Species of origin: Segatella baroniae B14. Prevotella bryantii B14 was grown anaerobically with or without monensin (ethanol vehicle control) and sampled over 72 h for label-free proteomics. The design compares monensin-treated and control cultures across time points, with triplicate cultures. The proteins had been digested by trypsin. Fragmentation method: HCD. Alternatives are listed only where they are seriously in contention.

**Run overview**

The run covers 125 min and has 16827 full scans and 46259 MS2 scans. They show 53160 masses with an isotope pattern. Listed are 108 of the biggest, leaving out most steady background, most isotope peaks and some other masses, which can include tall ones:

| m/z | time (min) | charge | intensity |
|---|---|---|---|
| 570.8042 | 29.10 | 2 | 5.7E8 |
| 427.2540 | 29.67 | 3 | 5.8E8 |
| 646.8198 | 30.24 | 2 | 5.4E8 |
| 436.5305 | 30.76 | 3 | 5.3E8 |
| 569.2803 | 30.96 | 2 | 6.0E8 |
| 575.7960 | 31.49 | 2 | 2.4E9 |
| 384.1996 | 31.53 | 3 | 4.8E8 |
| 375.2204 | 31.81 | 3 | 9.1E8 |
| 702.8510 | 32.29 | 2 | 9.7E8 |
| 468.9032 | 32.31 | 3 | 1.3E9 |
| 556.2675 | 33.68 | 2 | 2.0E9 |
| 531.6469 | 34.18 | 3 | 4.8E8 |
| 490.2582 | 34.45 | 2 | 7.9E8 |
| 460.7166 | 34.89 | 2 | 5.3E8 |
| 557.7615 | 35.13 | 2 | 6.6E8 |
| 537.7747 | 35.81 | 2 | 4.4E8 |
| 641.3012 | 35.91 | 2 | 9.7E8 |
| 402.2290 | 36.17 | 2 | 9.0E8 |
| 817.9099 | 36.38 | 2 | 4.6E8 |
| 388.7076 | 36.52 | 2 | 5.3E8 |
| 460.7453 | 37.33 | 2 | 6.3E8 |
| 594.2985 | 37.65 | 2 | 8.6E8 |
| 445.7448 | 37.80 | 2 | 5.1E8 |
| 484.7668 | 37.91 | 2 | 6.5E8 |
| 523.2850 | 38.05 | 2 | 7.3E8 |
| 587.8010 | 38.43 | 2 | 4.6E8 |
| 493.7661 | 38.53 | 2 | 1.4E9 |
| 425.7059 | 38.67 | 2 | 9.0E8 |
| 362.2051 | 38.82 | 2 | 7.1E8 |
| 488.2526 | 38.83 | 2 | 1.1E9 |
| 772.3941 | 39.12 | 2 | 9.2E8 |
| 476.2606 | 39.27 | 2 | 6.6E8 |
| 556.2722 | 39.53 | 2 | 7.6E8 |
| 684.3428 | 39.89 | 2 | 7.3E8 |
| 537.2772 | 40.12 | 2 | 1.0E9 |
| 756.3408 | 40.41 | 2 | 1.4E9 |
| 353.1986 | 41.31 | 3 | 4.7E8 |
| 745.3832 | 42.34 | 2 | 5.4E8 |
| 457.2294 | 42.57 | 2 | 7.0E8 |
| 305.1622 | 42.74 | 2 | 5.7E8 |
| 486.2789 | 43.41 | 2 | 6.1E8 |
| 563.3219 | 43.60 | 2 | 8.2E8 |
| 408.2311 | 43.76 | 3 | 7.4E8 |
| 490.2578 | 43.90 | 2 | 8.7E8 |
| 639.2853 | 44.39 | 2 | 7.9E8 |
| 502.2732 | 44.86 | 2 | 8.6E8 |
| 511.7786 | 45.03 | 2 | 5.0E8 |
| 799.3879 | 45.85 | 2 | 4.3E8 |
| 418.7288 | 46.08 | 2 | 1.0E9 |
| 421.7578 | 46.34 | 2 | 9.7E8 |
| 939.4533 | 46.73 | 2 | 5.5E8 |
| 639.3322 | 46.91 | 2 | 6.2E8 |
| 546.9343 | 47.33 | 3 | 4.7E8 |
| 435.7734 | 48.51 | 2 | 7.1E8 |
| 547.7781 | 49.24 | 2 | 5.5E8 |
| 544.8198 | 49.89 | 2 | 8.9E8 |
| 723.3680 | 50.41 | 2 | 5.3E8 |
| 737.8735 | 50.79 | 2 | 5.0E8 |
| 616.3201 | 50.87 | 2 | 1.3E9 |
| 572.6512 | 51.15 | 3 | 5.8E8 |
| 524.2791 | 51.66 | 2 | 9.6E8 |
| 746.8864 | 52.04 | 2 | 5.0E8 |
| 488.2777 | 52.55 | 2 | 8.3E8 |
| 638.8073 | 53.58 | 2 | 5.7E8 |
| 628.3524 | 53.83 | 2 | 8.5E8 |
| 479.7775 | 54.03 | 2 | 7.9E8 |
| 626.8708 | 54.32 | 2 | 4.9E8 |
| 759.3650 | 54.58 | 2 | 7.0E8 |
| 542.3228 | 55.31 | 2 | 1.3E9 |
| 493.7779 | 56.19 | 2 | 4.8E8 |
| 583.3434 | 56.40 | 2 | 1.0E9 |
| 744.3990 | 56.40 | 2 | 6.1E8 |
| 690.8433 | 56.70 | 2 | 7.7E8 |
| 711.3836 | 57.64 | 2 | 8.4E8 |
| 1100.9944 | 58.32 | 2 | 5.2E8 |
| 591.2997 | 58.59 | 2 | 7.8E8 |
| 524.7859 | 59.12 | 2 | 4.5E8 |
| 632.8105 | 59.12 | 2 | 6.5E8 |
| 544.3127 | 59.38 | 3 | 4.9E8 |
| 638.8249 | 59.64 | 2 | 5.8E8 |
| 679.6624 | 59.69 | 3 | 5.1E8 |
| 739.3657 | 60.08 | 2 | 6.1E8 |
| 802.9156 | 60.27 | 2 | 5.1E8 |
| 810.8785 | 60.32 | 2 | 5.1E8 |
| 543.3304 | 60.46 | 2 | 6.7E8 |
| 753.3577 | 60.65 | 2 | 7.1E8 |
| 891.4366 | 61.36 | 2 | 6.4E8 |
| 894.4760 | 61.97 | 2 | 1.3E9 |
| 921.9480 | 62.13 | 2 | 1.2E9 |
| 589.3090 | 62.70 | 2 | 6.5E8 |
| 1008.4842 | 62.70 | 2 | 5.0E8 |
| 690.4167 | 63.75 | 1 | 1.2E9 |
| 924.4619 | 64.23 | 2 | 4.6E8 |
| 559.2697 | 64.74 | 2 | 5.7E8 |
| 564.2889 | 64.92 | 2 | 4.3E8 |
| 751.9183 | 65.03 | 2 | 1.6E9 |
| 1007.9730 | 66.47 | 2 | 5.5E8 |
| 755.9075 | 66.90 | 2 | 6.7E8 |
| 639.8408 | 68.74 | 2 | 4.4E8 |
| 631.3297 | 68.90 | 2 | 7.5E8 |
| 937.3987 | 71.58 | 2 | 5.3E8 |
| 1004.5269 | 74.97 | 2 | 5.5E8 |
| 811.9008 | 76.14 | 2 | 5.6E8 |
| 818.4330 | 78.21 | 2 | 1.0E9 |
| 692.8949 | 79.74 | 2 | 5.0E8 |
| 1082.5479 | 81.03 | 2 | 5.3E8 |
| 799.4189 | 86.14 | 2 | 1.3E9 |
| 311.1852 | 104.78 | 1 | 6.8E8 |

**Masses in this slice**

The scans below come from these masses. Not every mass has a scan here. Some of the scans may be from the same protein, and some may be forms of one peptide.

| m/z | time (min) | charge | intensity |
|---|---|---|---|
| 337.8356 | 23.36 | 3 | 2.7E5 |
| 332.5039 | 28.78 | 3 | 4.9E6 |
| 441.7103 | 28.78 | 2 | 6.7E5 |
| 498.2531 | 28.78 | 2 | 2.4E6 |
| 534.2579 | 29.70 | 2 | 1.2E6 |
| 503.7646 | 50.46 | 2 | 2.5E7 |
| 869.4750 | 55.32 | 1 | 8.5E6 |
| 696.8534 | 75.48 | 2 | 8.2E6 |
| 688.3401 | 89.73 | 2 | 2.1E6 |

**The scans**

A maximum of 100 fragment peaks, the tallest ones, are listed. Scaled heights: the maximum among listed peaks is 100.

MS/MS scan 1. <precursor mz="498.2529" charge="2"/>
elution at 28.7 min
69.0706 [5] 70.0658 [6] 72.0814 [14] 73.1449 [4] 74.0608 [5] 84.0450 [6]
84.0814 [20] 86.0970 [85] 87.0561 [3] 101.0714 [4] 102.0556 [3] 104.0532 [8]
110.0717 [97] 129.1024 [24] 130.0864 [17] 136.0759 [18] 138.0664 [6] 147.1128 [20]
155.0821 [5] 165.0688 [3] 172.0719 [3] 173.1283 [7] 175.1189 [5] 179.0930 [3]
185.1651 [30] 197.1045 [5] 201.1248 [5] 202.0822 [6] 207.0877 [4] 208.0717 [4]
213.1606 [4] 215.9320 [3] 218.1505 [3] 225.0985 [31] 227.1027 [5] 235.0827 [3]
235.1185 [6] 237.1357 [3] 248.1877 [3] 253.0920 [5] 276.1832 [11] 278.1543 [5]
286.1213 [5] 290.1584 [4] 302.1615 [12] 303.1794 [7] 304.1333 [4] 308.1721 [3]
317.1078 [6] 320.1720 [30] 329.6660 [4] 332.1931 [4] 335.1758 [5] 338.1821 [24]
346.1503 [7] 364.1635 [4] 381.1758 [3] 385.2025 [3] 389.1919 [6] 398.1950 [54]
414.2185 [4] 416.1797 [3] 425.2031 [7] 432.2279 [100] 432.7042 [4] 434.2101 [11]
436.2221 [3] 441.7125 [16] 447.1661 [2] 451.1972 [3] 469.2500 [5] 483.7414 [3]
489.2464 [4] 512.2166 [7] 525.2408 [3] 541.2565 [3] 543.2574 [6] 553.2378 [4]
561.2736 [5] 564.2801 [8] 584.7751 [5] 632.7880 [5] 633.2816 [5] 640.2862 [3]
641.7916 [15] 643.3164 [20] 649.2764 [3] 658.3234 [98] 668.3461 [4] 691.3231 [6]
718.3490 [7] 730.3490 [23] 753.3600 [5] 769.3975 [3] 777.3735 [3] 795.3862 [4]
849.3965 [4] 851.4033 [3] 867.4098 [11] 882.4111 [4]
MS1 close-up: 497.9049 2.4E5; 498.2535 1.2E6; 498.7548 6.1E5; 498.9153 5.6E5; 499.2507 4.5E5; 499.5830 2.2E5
Peak annotations: y1 (147.11), y2 (278.15), y3 (335.18), y4 (432.23), y5 (561.27), y6 (658.32), y6++ (329.67), y7 (795.39), y7++ (398.20), y8 (882.41), y8++ (441.71), b2 (201.12), b3 (338.18), b5 (564.28), b7 (718.35), b8 (849.40), b8++ (425.20), y1-H2O (129.10), y1-NH3 (130.09), y4-H2O (414.22), y5-H2O (543.26), y7-H2O (777.37), y7-H2O++ (389.19), y8-H2O++ (432.70), b3-H2O (320.17), b6-H2O (643.32), a2 (173.13), parent-H2O++ (489.25), int(PG) (155.08), int(SH-CO) (197.10), int(SH-H2O) (207.09), int(SH) (225.10), int(PE) (227.10), int(HP) (235.12), int(PGM) (286.12), int(HPE-H2O) (346.15), int(HPE) (364.16), int(PEPG) (381.18), int(SHPE) (451.20), int(PEPGM) (512.22), Imm-P (70.07), Imm-E-H2O (84.05), Imm-K-NH3 (84.08), Imm-L/I (86.10), Imm-E (102.06), Imm-M (104.05), Imm-H (110.07)
Proposed peptides:
  ISHPEPGMK | 99%
Apparently also in the isolation window: M(+15.99)QNGIYTAQHNAK/3 at m/z 497.91, with y2 (218.15), y3 (332.19), b4 (447.17), y4 (469.25), y6 (668.35), y7 (769.40)

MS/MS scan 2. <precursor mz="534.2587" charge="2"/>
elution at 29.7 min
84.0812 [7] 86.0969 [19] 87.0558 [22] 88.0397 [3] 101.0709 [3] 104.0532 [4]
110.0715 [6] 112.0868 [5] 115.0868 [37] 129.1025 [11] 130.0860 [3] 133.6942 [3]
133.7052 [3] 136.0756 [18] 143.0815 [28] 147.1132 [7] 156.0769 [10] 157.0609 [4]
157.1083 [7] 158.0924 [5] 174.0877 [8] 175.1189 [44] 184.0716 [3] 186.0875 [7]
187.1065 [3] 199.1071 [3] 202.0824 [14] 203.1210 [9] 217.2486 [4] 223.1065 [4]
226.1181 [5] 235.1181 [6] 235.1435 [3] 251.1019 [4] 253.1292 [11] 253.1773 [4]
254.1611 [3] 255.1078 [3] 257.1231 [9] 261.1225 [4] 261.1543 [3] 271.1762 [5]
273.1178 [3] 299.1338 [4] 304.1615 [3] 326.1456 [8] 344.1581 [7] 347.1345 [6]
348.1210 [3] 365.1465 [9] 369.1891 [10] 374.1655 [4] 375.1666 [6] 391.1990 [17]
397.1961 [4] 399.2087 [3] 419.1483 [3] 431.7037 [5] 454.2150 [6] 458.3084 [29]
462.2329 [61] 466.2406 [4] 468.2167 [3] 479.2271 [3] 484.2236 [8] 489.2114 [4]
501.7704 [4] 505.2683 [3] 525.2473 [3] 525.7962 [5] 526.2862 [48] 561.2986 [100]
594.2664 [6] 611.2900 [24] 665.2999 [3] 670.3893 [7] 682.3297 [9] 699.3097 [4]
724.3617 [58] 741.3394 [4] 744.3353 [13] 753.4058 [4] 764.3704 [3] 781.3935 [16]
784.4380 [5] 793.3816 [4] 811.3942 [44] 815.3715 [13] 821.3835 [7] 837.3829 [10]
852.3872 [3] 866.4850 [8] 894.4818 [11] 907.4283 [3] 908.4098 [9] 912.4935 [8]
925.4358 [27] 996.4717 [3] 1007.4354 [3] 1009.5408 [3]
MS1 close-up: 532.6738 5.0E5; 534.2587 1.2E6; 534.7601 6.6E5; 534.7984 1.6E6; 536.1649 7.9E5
Peak annotations: y1 (175.12), y2 (304.16), y4 (462.23), y5 (561.30), y6 (724.36), y7 (811.39), y8 (925.44), y9 (996.47), b2 (143.08), b3 (257.12), b4 (344.16), y1-H2O (157.11), y1-NH3 (158.09), y3-NH3 (374.17), y7-H2O (793.38), y7-H2O++ (397.20), y8-H2O (907.43), y8-NH3 (908.41), y8-H2O++ (454.22), b4-H2O (326.15), b5-H2O (489.21), a2 (115.09), int(NS-CO) (174.09), int(NS-H2O) (184.07), int(AN) (186.09), int(NS) (202.08), int(SY-CO) (223.11), int(SY) (251.10), int(ANS-H2O) (255.11), int(ANS) (273.12), int(NSY-H2O) (347.13), int(NSY) (365.15), Imm-N (87.06), Imm-R-NH3 (112.09), Imm-Y (136.08)
Proposed peptides:
  AANSYVASER | 99%
Apparently also in the isolation window: RQNPDAVIR/2 at m/z 534.80, with b3 (399.21), y4 (458.31), b5 (611.29), y6 (670.39), b6 (682.33), b7 (781.39), b8 (894.48), y8 (912.49)

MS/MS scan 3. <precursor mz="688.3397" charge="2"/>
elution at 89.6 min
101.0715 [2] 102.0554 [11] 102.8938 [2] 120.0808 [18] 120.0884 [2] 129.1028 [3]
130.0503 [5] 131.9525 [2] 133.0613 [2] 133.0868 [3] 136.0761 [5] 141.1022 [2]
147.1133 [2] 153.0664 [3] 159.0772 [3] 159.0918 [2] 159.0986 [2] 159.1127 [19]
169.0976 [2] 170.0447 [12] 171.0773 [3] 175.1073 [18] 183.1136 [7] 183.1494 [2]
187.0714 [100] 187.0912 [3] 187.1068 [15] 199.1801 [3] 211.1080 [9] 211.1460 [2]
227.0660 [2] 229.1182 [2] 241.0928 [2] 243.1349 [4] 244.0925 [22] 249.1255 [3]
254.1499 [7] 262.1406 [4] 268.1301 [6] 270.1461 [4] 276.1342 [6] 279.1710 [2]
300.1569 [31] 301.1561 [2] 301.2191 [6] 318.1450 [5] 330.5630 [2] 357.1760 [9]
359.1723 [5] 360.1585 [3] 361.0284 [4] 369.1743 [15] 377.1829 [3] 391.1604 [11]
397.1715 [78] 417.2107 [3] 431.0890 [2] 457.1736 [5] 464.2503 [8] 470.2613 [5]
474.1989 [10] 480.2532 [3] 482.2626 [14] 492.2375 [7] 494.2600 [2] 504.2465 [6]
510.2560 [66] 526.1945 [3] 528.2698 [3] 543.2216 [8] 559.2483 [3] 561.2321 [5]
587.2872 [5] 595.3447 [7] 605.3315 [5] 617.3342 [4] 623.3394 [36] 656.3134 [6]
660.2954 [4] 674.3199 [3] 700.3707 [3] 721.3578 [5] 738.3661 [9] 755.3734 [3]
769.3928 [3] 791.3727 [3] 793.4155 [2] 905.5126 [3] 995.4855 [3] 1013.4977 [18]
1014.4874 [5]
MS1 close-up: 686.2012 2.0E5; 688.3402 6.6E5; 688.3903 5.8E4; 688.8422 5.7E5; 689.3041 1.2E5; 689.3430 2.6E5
Peak annotations: y2 (175.11), y3 (262.14), b2 (211.11), b3 (268.13), b4 (397.17), b5 (510.26), b6 (623.34), b7 (738.37), b9 (1013.50), b6-H2O (605.33), b9-H2O (995.49), a2 (183.11), a4 (369.17), a5 (482.26), a6 (595.34), int(GEL) (300.16), int(IDQ) (357.18), int(QFT-H2O) (359.17), int(QFT) (377.18), int(DQF) (391.16), int(LIDQ) (470.26), int(IDQF) (504.25), Imm-Q (101.07), Imm-E (102.06), Imm-F (120.08)
Proposed peptides:
  (-17.03)-QVGELIDQFTSVG | 98%

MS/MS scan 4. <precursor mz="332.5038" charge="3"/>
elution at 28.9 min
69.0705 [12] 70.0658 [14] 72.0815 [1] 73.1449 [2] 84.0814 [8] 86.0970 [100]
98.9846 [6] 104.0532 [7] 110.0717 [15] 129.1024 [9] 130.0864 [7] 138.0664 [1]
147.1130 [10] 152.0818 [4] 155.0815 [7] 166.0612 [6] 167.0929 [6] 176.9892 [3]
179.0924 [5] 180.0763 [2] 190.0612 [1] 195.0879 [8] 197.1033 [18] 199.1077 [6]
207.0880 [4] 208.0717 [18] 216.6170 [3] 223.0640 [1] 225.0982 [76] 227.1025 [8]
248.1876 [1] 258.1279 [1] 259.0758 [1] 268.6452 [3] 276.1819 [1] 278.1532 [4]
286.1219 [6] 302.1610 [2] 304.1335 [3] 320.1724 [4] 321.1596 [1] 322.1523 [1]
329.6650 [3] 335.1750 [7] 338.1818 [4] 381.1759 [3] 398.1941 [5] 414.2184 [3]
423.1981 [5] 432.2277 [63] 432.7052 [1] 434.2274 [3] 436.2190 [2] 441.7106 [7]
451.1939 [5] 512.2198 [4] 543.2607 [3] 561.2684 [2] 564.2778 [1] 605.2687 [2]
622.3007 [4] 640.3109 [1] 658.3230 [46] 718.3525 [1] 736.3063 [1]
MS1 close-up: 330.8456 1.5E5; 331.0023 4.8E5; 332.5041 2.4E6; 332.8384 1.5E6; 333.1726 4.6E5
The same neutral mass as scan 1, at another charge and at about the same time. Shared peaks include scan 1's y2, y3, y4, y5, y6, y6++, y7++ and y8++.
Peak annotations: y1 (147.11), y2 (278.15), y3 (335.18), y4 (432.23), y4++ (216.62), y5 (561.27), y6 (658.32), y6++ (329.67), y7++ (398.19), y8++ (441.71), b3 (338.18), b5 (564.28), b7 (718.35), y1-H2O (129.10), y1-NH3 (130.09), y4-H2O (414.22), y5-H2O (543.26), y6-H2O (640.31), y8-H2O++ (432.71), b3-H2O (320.17), int(PG) (155.08), int(SH-CO) (197.10), int(PE-CO) (199.11), int(SH-H2O) (207.09), int(SH) (225.10), int(PE) (227.10), int(PGM) (286.12), int(SHP) (322.15), int(PEPG) (381.18), int(SHPE) (451.19), int(PEPGM) (512.22), Imm-P (70.07), Imm-K-NH3 (84.08), Imm-L/I (86.10), Imm-M (104.05), Imm-H (110.07)
Proposed peptides:
  ISHPEPGMK | 99%

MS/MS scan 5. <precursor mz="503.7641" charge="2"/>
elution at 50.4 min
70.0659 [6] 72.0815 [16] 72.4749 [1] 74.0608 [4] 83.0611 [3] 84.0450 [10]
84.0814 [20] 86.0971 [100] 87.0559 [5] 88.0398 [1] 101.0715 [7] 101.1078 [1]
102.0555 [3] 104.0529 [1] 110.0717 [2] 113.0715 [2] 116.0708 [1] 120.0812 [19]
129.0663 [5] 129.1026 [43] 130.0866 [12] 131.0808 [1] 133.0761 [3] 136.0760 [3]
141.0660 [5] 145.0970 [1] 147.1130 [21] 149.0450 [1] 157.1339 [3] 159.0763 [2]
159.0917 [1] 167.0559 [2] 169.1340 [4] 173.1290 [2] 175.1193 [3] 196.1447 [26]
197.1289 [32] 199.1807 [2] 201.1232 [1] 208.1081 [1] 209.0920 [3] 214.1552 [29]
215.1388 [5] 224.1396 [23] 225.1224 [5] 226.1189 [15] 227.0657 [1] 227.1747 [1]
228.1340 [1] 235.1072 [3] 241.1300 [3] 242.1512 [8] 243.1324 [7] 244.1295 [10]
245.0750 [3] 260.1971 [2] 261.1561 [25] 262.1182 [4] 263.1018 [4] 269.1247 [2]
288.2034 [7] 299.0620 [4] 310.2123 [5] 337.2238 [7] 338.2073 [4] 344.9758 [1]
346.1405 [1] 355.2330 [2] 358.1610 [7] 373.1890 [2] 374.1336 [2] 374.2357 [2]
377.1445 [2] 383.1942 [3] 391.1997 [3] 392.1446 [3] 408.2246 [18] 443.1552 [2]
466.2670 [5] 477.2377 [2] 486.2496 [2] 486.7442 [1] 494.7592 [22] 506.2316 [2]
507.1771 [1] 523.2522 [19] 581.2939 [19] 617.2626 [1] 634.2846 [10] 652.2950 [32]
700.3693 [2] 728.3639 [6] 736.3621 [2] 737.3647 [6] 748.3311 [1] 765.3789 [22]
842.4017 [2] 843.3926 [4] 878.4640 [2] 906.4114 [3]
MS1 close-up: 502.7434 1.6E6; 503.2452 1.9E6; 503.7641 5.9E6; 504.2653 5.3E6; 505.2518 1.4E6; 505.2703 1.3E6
Peak annotations: y1 (147.11), y2 (261.16), y3 (408.22), y4 (523.25), y5 (652.30), y6 (765.38), y6++ (383.19), y7 (878.46), b2 (242.15), b3 (355.23), y1-H2O (129.10), y1-NH3 (130.09), y2-NH3 (244.13), y3-NH3 (391.20), y5-H2O (634.28), b2-H2O (224.14), b2-NH3 (225.12), b3-H2O (337.22), b3-NH3 (338.21), b4-H2O (466.27), b5-H2O (581.29), b6-H2O (728.36), b7-H2O (842.40), b7-NH3 (843.39), a1 (101.07), a2 (214.16), parent-H2O++ (494.76), int(LI-CO) (199.18), int(IE-CO) (215.14), int(ED-H2O) (227.07), int(LI) (227.17), int(DF-CO) (235.11), int(IE) (243.13), int(ED) (245.08), int(FN) (262.12), int(DF) (263.10), int(IED) (358.16), int(EDF-H2O) (374.13), int(DFN) (377.14), int(EDF) (392.14), Imm-E-H2O (84.05), Imm-K-NH3 (84.08), Imm-L/I (86.10), Imm-N (87.06), Imm-D (88.04), Imm-K (101.11), Imm-E (102.06), Imm-F (120.08)
Proposed peptides:
  QLIEDFNK | 99%

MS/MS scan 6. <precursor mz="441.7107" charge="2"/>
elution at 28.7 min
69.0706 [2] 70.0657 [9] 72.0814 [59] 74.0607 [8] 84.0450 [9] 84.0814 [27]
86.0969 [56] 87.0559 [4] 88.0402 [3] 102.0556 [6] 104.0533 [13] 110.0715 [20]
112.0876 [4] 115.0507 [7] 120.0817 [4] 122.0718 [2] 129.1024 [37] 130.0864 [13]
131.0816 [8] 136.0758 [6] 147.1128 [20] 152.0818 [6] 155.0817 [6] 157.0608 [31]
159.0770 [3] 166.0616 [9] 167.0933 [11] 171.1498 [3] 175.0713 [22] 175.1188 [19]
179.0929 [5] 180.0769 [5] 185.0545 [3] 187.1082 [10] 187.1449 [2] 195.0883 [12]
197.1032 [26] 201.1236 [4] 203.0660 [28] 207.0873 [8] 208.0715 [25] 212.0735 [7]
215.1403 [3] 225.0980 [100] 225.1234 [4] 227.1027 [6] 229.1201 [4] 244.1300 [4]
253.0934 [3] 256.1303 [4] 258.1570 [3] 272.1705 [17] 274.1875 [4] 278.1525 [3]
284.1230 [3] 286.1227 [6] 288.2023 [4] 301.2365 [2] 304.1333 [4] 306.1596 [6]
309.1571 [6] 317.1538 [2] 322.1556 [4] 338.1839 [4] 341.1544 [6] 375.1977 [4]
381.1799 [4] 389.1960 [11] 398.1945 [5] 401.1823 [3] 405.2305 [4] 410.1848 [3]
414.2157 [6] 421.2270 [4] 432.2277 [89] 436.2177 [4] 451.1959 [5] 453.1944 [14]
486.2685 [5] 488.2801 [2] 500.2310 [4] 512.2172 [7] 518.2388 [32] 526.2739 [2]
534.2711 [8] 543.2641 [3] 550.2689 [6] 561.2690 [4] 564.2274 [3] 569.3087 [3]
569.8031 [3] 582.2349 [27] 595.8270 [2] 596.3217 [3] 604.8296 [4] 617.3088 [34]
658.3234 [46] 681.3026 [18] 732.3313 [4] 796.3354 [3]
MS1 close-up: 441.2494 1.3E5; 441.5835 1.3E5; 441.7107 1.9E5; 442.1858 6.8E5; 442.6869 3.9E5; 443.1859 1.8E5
Against scan 4, this peptide measures about 113.08 Da lighter. The two peak together, so the shorter may have broken off the longer in the ion source. Shared peaks include scan 4's y1, y2, y4, y5, y6 and y7++. Moved by the same mass: scan 4's b3 to 225.10 (b2 here), b5 to 451.20 (b4 here).
Peak annotations: y1 (147.11), y2 (278.15), y4 (432.23), y5 (561.27), y6 (658.32), y7++ (398.19), b2 (225.10), b4 (451.20), y1-H2O (129.10), y1-NH3 (130.09), y4-H2O (414.22), y5-H2O (543.26), b2-H2O (207.09), a2 (197.10), int(EPG) (284.12), int(PGM) (286.12), int(PEPG) (381.18), int(PEPGM) (512.22), Imm-P (70.07), Imm-E-H2O (84.05), Imm-K-NH3 (84.08), Imm-E (102.06), Imm-M (104.05), Imm-H (110.07)
Proposed peptides:
  SHPEPGMK | 99%

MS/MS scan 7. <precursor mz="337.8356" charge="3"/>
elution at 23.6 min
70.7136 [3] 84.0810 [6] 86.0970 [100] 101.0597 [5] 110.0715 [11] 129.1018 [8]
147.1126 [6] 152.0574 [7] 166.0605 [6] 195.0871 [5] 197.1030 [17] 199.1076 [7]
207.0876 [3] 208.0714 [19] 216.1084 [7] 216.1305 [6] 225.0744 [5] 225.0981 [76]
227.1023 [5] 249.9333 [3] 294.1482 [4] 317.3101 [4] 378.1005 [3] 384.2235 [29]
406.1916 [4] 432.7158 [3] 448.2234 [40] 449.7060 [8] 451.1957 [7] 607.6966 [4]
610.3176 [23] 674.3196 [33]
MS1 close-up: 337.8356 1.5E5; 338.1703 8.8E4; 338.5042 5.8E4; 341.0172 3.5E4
Compared with scan 1, this peptide measures about 15.99 Da heavier. Recurring here: scan 1's y1. Shifted by that mass, divided by the ion's charge: scan 1's y2 to 294.15, y4 to 448.22, y6 to 674.32, y7++ to 406.19, y8++ to 449.71.
Peak annotations: y1 (147.11), y2 (294.15), y4 (448.22), y6 (674.32), y7++ (406.19), y8++ (449.71), y1-H2O (129.10), y4-CH4SO (384.22), y6-CH4SO (610.32), int(SH-CO) (197.10), int(PE-CO) (199.11), int(SH-H2O) (207.09), int(SH) (225.10), int(PE) (227.10), int(SHPE) (451.20), Imm-K-NH3 (84.08), Imm-L/I (86.10), Imm-H (110.07)
Proposed peptides:
  ISHPEPGM(+15.99)K | 99%

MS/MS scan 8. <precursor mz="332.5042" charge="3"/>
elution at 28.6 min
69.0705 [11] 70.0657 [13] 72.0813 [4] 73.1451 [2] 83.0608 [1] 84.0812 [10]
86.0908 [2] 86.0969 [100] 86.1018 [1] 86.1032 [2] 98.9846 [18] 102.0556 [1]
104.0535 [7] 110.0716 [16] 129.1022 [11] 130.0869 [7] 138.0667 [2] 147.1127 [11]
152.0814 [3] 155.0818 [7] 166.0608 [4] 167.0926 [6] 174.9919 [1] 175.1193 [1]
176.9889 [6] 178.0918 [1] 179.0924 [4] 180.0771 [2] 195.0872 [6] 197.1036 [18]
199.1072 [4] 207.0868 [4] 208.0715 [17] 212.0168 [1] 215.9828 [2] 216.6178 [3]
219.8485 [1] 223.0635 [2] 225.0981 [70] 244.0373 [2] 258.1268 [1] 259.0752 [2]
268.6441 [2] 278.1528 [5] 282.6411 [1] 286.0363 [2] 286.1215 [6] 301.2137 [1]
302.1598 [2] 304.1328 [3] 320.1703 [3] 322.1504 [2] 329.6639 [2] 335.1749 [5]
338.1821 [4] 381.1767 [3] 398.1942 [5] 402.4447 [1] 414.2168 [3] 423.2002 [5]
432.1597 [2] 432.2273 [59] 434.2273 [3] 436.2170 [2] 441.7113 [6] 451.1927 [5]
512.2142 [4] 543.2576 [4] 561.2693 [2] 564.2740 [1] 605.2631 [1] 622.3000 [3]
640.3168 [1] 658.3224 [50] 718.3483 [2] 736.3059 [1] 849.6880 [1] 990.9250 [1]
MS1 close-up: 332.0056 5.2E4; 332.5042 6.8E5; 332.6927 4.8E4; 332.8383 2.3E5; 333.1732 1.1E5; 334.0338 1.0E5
Same neutral mass as scan 1, at another charge and at about the same time. The peaks in common include that scan's y2, y3, y4, y5, y6, y6++, y7++ and y8++.
Peak annotations: y1 (147.11), y2 (278.15), y3 (335.17), y4 (432.23), y4++ (216.62), y5 (561.27), y6 (658.32), y6++ (329.66), y7++ (398.19), y8++ (441.71), b3 (338.18), b5 (564.27), b5++ (282.64), b7 (718.35), y1-H2O (129.10), y1-NH3 (130.09), y4-H2O (414.22), y5-H2O (543.26), y6-H2O (640.32), b3-H2O (320.17), int(PG) (155.08), int(SH-CO) (197.10), int(SH-H2O) (207.09), int(SH) (225.10), int(PGM) (286.12), int(SHP) (322.15), int(PEPG) (381.18), int(SHPE) (451.19), int(PEPGM) (512.21), Imm-P (70.07), Imm-K-NH3 (84.08), Imm-L/I (86.10), Imm-E (102.06), Imm-M (104.05), Imm-H (110.07)
Proposed peptides:
  ISHPEPGMK | 99%

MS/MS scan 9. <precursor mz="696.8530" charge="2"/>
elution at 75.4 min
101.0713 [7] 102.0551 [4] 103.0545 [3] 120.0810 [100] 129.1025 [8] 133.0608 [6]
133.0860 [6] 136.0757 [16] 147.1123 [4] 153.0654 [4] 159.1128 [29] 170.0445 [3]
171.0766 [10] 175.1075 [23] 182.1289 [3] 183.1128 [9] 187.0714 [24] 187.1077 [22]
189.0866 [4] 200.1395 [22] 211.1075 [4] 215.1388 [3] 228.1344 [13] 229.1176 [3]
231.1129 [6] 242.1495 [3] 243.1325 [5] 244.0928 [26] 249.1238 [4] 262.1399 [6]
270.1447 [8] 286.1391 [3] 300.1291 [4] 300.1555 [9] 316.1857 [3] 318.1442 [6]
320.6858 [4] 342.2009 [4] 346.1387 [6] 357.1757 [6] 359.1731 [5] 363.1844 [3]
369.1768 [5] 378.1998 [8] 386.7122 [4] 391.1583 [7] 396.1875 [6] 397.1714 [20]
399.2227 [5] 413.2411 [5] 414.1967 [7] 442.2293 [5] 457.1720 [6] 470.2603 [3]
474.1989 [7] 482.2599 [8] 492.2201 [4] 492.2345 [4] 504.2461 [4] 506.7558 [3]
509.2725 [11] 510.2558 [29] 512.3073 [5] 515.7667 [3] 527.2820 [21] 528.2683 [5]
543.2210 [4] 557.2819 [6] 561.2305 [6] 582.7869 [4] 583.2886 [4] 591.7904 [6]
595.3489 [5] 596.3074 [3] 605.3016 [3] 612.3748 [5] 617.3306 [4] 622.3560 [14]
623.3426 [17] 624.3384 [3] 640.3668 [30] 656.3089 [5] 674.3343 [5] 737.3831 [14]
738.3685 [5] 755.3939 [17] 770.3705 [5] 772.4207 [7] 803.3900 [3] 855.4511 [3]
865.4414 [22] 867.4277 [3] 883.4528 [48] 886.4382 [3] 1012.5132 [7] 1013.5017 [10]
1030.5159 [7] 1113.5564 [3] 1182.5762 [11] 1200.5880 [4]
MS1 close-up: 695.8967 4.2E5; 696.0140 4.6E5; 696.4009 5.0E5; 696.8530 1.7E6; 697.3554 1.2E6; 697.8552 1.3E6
Against scan 3, this peptide measures about 17.03 Da heavier. The peaks in common include that scan's y2 and y3. Moved by the same mass: that scan's b2 to 228.13, b4 to 414.20, b5 to 527.28, b6 to 640.37, b7 to 755.39.
Peak annotations: y2 (175.11), y3 (262.14), y4 (363.18), y5 (510.26), b2 (228.13), b4 (414.20), b5 (527.28), b6 (640.37), b7 (755.39), b8 (883.45), b9 (1030.52), b2-NH3 (211.11), b4-H2O (396.19), b4-NH3 (397.17), b5-H2O (509.27), b6-H2O (622.36), b6-NH3 (623.34), b7-H2O (737.38), b7-NH3 (738.37), b8-H2O (865.44), b9-H2O (1012.51), b9-NH3 (1013.50), b10-H2O (1113.56), b11-H2O (1200.59), a1 (101.07), a2 (200.14), a6 (612.37), a8 (855.45), int(SV-CO) (159.11), int(TS-H2O) (171.08), int(GE) (187.07), int(SV) (187.11), int(TS) (189.09), int(EL-CO) (215.14), int(ID) (229.12), int(FT-H2O) (231.11), int(EL) (243.13), int(DQ) (244.09), int(FT) (249.12), int(VGE) (286.14), int(GEL) (300.16), int(LID) (342.20), int(IDQ) (357.18), int(DQF) (391.16), int(VGEL) (399.22), int(GELI) (413.24), int(LIDQ) (470.26), int(IDQF) (504.25), Imm-E (102.06), Imm-F (120.08)
Proposed peptides:
  QVGELIDQFTSVG | 99%

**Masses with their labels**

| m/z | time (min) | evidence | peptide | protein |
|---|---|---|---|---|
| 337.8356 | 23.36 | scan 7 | ISHPEPGM(+15.99)K | Uncharacterized protein (D8DYW6) |
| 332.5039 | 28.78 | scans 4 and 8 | ISHPEPGMK | Uncharacterized protein (D8DYW6) |
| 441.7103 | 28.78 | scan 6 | SHPEPGMK | Uncharacterized protein (D8DYW6) |
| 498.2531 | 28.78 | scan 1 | ISHPEPGMK | Uncharacterized protein (D8DYW6) |
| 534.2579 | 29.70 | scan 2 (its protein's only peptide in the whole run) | AANSYVASER | Putative oxidoreductase (D8DUK3) (rests on one peptide) |
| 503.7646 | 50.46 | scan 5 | QLIEDFNK | Uncharacterized protein (D8DYW6) |
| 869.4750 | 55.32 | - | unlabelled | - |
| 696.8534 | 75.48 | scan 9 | QVGELIDQFTSVG | Uncharacterized protein (D8DYW6) |
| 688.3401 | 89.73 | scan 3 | (-17.03)-QVGELIDQFTSVG | Uncharacterized protein (D8DYW6) |

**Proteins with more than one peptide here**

- Scans 1, 3, 4, 5, 6, 7, 8 and 9: 4 peptides of Uncharacterized protein (PBR_2611, D8DYW6, Segatella baroniae). These scans cover residues 56-64 and 71-91 of its 91 residues.